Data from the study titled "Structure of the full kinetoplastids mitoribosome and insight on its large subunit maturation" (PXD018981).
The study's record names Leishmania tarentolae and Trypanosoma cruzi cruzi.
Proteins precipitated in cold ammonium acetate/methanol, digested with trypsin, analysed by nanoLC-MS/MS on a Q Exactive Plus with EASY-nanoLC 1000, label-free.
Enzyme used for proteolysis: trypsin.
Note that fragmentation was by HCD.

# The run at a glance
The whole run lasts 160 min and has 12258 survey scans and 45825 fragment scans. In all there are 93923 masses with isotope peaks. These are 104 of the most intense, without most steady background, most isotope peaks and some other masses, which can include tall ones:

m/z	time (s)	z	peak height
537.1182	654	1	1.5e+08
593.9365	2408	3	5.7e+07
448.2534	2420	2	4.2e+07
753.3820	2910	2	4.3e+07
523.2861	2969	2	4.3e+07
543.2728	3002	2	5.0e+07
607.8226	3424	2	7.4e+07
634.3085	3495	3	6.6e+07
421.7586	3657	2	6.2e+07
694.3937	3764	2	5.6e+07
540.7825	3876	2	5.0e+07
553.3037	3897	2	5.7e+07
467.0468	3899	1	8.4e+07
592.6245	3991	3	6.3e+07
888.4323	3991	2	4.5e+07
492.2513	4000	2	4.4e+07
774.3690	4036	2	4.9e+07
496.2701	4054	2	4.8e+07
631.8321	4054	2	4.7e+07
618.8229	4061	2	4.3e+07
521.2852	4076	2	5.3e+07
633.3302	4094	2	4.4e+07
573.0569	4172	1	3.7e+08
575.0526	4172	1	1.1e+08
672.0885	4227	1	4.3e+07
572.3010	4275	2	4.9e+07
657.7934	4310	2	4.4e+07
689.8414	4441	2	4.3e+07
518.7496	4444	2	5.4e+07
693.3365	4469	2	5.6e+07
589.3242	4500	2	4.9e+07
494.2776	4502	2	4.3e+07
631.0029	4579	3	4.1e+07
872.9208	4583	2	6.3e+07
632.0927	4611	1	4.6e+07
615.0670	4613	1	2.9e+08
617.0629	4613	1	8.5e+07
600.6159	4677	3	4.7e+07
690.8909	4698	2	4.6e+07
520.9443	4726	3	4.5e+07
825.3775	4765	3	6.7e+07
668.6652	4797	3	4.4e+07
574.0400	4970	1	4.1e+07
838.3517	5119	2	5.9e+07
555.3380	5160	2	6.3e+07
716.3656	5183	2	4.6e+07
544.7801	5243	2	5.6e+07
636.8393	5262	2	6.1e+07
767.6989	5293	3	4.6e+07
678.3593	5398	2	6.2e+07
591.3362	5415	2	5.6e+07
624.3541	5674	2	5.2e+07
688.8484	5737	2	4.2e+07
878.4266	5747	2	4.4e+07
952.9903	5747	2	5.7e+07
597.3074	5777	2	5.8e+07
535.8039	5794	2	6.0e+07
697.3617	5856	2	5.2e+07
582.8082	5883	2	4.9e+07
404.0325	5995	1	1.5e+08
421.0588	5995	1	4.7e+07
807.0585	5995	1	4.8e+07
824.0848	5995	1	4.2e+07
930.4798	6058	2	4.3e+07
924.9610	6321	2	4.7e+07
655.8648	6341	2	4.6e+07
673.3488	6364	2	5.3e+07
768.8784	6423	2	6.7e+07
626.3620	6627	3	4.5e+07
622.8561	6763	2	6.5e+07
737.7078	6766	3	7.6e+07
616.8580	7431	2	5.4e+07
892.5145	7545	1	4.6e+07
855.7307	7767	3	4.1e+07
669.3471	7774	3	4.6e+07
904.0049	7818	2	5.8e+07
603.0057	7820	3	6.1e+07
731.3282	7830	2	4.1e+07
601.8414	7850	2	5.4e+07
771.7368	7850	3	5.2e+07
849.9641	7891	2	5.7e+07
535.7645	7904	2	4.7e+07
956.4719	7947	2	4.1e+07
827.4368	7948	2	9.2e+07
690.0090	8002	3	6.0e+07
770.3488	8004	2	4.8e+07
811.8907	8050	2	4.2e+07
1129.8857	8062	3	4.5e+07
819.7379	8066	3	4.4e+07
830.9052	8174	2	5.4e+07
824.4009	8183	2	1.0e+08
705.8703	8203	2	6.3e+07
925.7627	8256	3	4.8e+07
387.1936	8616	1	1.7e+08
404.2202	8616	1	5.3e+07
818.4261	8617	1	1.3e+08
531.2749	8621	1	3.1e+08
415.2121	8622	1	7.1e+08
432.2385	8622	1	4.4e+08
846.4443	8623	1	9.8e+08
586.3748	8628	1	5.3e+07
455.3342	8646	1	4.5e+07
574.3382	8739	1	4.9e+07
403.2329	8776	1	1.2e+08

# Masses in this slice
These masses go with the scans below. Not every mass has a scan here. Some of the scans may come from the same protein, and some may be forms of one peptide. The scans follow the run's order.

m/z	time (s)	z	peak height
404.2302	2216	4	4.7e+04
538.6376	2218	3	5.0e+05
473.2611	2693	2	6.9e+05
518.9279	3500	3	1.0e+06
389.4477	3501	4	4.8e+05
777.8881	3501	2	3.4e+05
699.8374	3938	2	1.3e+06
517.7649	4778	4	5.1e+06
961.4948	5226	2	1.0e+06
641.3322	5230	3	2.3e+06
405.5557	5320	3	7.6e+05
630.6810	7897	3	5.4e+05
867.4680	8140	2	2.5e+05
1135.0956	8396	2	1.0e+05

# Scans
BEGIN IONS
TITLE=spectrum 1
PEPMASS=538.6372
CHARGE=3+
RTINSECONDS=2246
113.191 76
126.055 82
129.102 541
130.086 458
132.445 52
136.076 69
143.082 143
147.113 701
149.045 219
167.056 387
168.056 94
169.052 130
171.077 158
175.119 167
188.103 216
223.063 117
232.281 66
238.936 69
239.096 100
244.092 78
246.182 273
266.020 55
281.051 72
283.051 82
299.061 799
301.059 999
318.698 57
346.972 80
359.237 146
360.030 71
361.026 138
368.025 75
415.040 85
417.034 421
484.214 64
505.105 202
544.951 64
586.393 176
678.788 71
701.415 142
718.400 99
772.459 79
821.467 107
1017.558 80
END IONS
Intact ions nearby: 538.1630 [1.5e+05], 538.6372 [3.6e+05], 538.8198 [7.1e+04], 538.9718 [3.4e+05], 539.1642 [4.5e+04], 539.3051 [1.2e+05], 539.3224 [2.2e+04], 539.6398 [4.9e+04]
Matched peaks: 147.113: y1; 129.102: y1-H2O; 130.086: y1-NH3; 246.182: y2; 188.103: a2; 586.393: y6; 701.415: y7; 1017.558: y11; 772.459: y8; 244.092: int(ADG)
Top candidate: NTKRPTGSADGAVLVK
Conf.: 0.90

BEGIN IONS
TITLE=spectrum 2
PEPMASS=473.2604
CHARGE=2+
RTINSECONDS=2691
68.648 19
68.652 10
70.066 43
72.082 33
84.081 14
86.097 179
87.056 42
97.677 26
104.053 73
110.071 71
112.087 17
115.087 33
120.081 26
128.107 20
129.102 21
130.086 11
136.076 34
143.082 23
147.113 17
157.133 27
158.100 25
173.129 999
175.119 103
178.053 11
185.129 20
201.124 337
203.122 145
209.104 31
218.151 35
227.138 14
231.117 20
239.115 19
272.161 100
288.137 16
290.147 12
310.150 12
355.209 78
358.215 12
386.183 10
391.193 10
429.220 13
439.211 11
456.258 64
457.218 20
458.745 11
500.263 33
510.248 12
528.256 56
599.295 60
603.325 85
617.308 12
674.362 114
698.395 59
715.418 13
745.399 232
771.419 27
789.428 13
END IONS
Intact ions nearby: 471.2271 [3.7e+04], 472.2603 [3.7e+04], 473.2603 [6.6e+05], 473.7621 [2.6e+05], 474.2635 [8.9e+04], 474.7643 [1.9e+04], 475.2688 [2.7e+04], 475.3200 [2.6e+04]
Matched peaks: 173.129: a2; 201.124: b2; 745.399: y7; 86.097: L/I immonium; 674.362: y6; 272.161: b3; 603.325: y5; 355.209: y3; 110.071: H immonium; 456.258: y4; 218.151: y2; 115.087: int(AA-CO); 209.104: int(HA); 157.133: int(LA-CO); 120.081: F immonium; 143.082: int(AA); 129.102: y1-H2O; 185.129: int(LA); 457.218: int(AFTH); 239.115: int(TH); 147.113: y1; 84.081: K-NH3 immonium; 310.150: int(THA); 130.086: y1-NH3; 386.183: int(FTH)
Top candidate: SLAAFTHAK
Conf.: 0.99

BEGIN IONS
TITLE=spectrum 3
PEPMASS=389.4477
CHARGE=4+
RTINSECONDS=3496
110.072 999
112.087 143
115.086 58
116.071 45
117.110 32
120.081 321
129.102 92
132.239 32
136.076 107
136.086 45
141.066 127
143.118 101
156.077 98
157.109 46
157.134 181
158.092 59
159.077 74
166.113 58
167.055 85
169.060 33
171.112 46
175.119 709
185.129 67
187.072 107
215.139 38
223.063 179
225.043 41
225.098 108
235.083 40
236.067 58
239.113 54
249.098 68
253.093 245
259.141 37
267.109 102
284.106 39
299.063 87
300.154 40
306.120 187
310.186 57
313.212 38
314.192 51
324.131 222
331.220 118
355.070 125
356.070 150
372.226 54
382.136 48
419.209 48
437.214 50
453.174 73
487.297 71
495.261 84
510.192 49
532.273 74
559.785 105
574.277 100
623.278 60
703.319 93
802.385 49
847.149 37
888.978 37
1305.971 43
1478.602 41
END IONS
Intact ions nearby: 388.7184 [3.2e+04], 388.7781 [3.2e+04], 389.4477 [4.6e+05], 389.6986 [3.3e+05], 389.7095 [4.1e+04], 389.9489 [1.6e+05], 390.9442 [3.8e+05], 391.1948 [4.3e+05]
Matched peaks: 110.072: H immonium; 175.119: y1; 253.093: int(DH); 324.131: int(ADH); 157.134: a2; 112.087: R-NH3 immonium; 331.220: y2; 225.098: int(DH-CO); 187.072: int(AD); 559.785: y9^2; 267.109: int(HE); 143.118: int(GI-CO); 574.277: y4-NH3; 703.319: y5-NH3; 495.261: y8^2; 159.077: int(AD-CO); 453.174: int(ADHE); 249.098: int(HE-H2O); 185.129: b2; 623.278: b6; 158.092: y1-NH3; 166.113: y2^2; 239.113: int(HE-CO); 314.192: y2-NH3; 437.214: b4; 802.385: y6-NH3; 419.209: y10^3; 382.136: int(DHE); 157.109: y1-H2O; 171.112: int(GI); 300.154: b3; 313.212: y2-H2O
Top candidate: LADHEGIVEMERR
Conf.: 0.99

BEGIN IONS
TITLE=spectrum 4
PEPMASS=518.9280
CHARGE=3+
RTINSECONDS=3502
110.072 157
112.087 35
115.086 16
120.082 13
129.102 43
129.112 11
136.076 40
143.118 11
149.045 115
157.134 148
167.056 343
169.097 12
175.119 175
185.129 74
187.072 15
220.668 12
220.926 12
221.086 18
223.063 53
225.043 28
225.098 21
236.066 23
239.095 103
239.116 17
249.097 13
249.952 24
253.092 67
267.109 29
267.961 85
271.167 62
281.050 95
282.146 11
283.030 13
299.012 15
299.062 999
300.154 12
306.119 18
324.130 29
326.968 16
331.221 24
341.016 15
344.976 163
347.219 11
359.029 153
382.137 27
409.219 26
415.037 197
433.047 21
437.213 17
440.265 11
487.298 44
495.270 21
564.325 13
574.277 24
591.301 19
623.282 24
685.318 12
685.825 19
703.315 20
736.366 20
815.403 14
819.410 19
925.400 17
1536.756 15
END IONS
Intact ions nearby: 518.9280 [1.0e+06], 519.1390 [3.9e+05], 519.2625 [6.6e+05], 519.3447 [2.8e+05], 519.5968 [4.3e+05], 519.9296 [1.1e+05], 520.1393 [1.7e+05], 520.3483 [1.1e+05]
The same neutral mass as scan 3, in a different charge state and at about the same time. Recurring here: scan 3's b2, b3, b4, b6, y1, y2 and y8^2.
Matched peaks: 175.119: y1; 110.072: H immonium; 157.134: a2; 185.129: b2; 112.087: R-NH3 immonium; 324.130: int(ADH); 382.137: int(DHE); 409.219: b8-H2O^2; 331.221: y2; 623.282: b6; 574.277: y4-NH3; 495.270: y8^2; 703.315: y5-NH3; 736.366: b7; 685.825: y11^2; 819.410: y6; 591.301: y4; 437.213: b4; 300.154: b3; 129.112: R immonium; 282.146: b3-H2O
Top candidate: LADHEGIVEMERR
Conf.: 0.99

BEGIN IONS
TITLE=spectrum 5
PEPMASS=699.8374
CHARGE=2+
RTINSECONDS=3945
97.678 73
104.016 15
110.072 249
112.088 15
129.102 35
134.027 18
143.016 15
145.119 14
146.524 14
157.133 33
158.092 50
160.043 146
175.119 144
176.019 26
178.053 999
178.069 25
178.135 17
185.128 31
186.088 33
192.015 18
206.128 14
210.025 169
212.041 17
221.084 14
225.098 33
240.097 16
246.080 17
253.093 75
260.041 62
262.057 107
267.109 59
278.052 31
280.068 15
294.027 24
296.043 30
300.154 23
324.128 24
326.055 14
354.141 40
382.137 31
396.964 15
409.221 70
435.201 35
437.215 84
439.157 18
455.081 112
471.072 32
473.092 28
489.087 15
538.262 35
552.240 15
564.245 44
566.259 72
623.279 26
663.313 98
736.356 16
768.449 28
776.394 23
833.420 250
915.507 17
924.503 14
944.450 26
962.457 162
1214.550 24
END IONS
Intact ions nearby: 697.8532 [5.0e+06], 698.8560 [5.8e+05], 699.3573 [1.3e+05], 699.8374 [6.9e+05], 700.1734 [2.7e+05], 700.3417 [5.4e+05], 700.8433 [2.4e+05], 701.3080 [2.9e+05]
Compared with scan 3, this peptide measures about 156.10 Da lighter. Shared peaks include scan 3's b2, b3, b4, b6 and y1.
Matched peaks: 833.420: y7; 110.072: H immonium; 962.457: y8; 175.119: y1; 663.313: y5; 437.215: b4; 566.259: b5; 409.221: b8-H2O^2; 158.092: y1-NH3; 564.245: y4; 435.201: y3; 538.262: a5; 157.133: a2; 382.137: int(DHE); 185.128: b2; 944.450: y8-H2O; 623.279: b6; 324.128: int(ADH); 1214.550: y10; 776.394: y6; 300.154: b3; 439.157: int(DHEG); 736.356: b7; 112.088: R-NH3 immonium
Top candidate: LADHEGIVEMER
Conf.: 0.99

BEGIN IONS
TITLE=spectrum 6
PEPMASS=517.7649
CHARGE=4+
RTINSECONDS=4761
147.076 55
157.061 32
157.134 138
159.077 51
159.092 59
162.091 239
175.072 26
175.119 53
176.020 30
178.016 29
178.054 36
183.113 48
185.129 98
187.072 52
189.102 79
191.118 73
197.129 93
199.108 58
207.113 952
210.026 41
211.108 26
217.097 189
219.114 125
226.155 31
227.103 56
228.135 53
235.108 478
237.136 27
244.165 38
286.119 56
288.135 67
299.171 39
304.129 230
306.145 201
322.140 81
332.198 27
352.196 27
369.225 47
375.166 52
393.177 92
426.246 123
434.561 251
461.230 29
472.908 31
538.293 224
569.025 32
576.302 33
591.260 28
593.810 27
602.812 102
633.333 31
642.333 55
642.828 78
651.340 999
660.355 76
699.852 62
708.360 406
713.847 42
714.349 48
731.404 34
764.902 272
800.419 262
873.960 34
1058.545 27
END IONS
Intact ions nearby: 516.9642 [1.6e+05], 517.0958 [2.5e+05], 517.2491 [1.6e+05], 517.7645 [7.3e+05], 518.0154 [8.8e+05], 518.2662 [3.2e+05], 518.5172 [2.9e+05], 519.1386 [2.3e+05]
Matched peaks: none
Top candidate: not identified

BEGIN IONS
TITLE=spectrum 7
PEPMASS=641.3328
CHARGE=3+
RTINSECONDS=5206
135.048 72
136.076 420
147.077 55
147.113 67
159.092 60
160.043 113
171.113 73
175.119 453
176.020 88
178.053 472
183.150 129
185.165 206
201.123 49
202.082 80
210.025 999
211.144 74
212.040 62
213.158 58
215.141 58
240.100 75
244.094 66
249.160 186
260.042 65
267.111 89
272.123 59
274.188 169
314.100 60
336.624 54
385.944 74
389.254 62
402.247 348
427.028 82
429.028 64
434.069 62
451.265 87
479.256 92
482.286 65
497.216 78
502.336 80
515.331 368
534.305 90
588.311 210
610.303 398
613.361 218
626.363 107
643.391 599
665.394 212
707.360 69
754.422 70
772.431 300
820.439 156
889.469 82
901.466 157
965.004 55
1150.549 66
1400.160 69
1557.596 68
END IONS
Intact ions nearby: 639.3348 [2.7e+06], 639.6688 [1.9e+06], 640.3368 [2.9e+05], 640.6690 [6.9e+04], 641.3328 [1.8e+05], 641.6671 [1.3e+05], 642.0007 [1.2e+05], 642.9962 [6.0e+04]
Matched peaks: 643.391: y5; 175.119: y1; 610.303: b5; 515.331: y4; 402.247: y3; 772.431: y6; 185.165: a2; 274.188: y2; 901.466: y7; 820.439: b7; 183.150: int(PI-CO); 626.363: y5-NH3; 479.256: b4; 267.111: int(EH); 451.265: a4; 889.469: b8-H2O; 202.082: int(SN); 497.216: int(VEHM); 211.144: int(PI); 754.422: y6-H2O; 707.360: b6; 244.094: int(NE); 1150.549: b10; 213.158: b2; 201.123: int(IS)
Top candidate: LVEHMPISNEEQLQVR
Conf.: 0.99

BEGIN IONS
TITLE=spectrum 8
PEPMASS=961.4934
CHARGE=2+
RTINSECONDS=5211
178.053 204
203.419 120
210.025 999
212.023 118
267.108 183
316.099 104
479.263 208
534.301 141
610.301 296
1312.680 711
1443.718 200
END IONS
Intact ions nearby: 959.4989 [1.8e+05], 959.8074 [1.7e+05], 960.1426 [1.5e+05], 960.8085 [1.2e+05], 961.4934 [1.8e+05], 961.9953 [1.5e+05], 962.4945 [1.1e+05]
Matched peaks: 1312.680: y11; 610.301: b5; 479.263: b4; 1443.718: y12; 267.108: int(EH)
Top candidate: LVEHMPISNEEQLQVR
Conf.: 0.60
Alternative assignments: anything else [0.40]

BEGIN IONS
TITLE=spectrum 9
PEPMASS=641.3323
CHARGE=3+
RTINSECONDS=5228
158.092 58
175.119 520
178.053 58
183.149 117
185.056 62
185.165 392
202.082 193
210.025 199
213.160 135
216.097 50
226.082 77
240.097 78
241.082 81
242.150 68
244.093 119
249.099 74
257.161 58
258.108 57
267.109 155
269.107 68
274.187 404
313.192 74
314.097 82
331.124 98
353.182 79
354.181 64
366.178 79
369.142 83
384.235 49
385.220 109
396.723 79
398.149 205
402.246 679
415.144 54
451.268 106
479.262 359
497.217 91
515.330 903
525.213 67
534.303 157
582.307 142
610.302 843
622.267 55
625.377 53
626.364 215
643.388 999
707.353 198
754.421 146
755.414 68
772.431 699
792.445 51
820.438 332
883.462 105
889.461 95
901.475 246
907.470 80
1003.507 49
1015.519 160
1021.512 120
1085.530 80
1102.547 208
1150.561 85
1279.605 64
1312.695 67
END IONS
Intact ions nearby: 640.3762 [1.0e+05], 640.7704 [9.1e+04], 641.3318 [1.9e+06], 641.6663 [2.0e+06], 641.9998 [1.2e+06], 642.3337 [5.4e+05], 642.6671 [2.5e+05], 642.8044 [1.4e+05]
The same precursor as scan 7 and at about the same time. Recurring here: scan 7's b10, y1, y2, y3, y4, y5, y6 and y7.
Matched peaks: 643.388: y5; 515.330: y4; 610.302: b5; 772.431: y6; 402.246: y3; 175.119: y1; 274.187: y2; 185.165: a2; 479.262: b4; 820.438: b7; 901.475: y7; 626.364: y5-NH3; 1102.547: y9; 398.149: int(EHM); 707.353: b6; 202.082: int(SN); 1015.519: y8; 267.109: int(EH); 754.421: y6-H2O; 582.307: a5; 213.160: b2; 1021.512: b9; 244.093: int(NE); 385.220: y3-NH3; 451.268: a4; 883.462: y7-H2O; 331.124: int(SNE); 889.461: b8-H2O; 497.217: int(VEHM); 1150.561: b10; 907.470: b8; 1085.530: y9-NH3; 366.178: int(VEH); 240.097: int(EQ-H2O); 226.082: int(NE-H2O); 249.099: int(EH-H2O); 269.107: int(HM); 242.150: int(QL); 1312.695: y11; 354.181: b6^2; 1279.605: b11; 257.161: y2-NH3; 158.092: y1-NH3; 258.108: int(EQ); 792.445: a7; 216.097: int(NE-CO); 1003.507: b9-H2O; 384.235: y3-H2O
Top candidate: LVEHMPISNEEQLQVR
Conf.: 0.99

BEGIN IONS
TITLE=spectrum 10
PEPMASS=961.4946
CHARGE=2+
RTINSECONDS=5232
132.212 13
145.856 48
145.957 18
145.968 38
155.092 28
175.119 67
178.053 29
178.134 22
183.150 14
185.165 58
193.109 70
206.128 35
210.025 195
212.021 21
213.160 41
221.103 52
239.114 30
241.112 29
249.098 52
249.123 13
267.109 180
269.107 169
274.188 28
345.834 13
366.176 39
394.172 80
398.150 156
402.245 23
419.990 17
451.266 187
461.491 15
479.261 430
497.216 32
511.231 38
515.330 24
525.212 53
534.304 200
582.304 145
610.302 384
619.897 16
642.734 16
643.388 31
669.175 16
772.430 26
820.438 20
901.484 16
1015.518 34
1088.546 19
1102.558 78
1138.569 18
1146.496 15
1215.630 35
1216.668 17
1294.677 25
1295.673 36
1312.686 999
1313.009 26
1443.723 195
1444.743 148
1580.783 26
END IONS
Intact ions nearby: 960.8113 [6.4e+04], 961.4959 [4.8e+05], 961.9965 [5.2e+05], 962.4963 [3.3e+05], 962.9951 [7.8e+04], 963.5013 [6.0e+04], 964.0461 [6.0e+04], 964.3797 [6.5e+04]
Same neutral mass as scan 9, in a different charge state and at about the same time. Shared peaks include scan 9's y2, y3, y4, y5, y6, y8, y9 and y11.
Matched peaks: 1312.686: y11; 479.261: b4; 610.302: b5; 1443.723: y12; 451.266: a4; 267.109: int(EH); 269.107: int(HM); 398.150: int(EHM); 582.304: a5; 1102.558: y9; 175.119: y1; 185.165: a2; 249.098: int(EH-H2O); 213.160: b2; 366.176: int(VEH); 1295.673: y11-H2O 13C; 1215.630: y10; 1015.518: y8; 497.216: int(VEHM); 643.388: y5; 239.114: int(EH-CO); 241.112: int(HM-CO); 274.188: y2; 1580.783: y13; 772.430: y6; 1294.677: y11-H2O; 515.330: y4; 402.245: y3; 820.438: b7
Top candidate: LVEHMPISNEEQLQVR
Conf.: 0.99

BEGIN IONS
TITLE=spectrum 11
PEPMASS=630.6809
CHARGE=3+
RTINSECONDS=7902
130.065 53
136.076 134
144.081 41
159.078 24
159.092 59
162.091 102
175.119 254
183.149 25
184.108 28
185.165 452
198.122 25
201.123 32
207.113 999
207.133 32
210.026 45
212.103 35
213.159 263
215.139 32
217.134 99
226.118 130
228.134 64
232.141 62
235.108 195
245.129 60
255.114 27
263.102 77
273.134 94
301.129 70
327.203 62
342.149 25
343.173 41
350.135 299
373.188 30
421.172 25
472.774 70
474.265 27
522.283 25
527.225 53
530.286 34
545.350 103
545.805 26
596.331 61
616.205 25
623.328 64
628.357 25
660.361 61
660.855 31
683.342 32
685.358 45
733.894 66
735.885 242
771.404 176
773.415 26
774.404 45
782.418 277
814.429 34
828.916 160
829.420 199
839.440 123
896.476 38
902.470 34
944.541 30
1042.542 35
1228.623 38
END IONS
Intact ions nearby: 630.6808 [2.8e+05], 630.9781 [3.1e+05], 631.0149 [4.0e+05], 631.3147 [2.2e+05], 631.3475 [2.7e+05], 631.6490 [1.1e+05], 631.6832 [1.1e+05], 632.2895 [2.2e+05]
Matched peaks: 185.165: a2; 782.418: y13^2; 213.159: b2; 175.119: y1; 839.440: y14^2; 545.350: y4; 733.894: y12^2; 327.203: b3; 660.361: y11^2; 596.331: y10^2; 373.188: int(PFQ); 545.805: y9^2; 773.415: y6-H2O
Top candidate: VLNPFQTSLVMDTLRR
Conf.: 0.99

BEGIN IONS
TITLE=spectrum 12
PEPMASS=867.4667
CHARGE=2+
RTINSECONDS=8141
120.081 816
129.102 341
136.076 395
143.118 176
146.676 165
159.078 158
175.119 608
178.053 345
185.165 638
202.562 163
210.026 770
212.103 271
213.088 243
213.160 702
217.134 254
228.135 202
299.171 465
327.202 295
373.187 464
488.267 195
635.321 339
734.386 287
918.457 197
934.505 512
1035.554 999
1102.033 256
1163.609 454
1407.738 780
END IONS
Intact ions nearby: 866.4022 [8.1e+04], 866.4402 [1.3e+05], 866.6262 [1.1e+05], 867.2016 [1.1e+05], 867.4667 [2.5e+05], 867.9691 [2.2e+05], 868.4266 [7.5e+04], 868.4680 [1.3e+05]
Against scan 11, this peptide measures about 156.10 Da lighter. Shared peaks include scan 11's b2, b3 and y1.
Matched peaks: 1035.554: y9; 120.081: F immonium; 1407.738: y12; 213.160: b2; 185.165: a2; 175.119: y1; 934.505: y8; 373.187: int(PFQ); 1163.609: y10; 635.321: y5; 327.202: b3; 734.386: y6; 212.103: int(NP); 228.135: int(LN)
Top candidate: VLNPFQTSLVMDTLR
Conf.: 0.99

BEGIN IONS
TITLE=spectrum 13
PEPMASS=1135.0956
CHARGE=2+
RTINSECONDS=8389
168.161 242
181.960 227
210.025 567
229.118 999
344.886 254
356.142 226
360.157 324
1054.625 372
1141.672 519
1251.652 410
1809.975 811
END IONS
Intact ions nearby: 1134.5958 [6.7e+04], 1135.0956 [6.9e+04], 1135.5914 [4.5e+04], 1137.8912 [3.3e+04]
Matched peaks: 229.118: b2; 1809.975: y16; 1141.672: y10; 1054.625: y9; 360.157: b3; 356.142: int(PEE)
Top candidate: EVMVPEEEAISPETLLNVLR with an M+1 precursor
Conf.: 0.90

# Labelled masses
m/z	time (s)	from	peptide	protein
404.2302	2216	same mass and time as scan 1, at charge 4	NTKRPTGSADGAVLVK	DUF4139 domain-containing protein (A0A640KLL7)
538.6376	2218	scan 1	NTKRPTGSADGAVLVK	DUF4139 domain-containing protein (A0A640KLL7)
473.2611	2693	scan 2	SLAAFTHAK	DUF4139 domain-containing protein (A0A640KLL7)
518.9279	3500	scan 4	LADHEGIVEMERR	DUF4139 domain-containing protein (A0A640KLL7)
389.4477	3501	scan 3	LADHEGIVEMERR	DUF4139 domain-containing protein (A0A640KLL7)
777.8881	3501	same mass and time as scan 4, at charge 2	LADHEGIVEMERR	DUF4139 domain-containing protein (A0A640KLL7)
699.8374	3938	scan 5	LADHEGIVEMER	DUF4139 domain-containing protein (A0A640KLL7)
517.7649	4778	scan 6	unlabelled	-
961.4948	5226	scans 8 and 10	LVEHMPISNEEQLQVR	DUF4139 domain-containing protein (A0A640KLL7)
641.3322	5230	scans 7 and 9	LVEHMPISNEEQLQVR	DUF4139 domain-containing protein (A0A640KLL7)
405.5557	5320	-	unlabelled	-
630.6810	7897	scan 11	VLNPFQTSLVMDTLRR	RNA-editing substrate-binding complex 8 protein HEAT repeats domain-containing protein (A0A640KVI0)
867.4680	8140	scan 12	VLNPFQTSLVMDTLR	RNA-editing substrate-binding complex 8 protein HEAT repeats domain-containing protein (A0A640KVI0)
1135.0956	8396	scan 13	EVMVPEEEAISPETLLNVLR with an M+1 precursor	RNA-editing substrate-binding complex 8 protein HEAT repeats domain-containing protein (A0A640KVI0)

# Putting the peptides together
- Scans 1, 2, 3, 4, 5, 7, 9 and 10: 5 peptides of DUF4139 domain-containing protein (LtaPh_2922300, A0A640KLL7). These scans cover residues 449-457, 541-572 and 602-614 of its 640 residues. Scan 8 may belong here too.
- Scans 11, 12 and 13: 3 peptides of RNA-editing substrate-binding complex 8 protein HEAT repeats domain-containing protein (LtaPh_3649100, A0A640KVI0). These scans cover residues 86-101 and 110-129 of its 550 residues.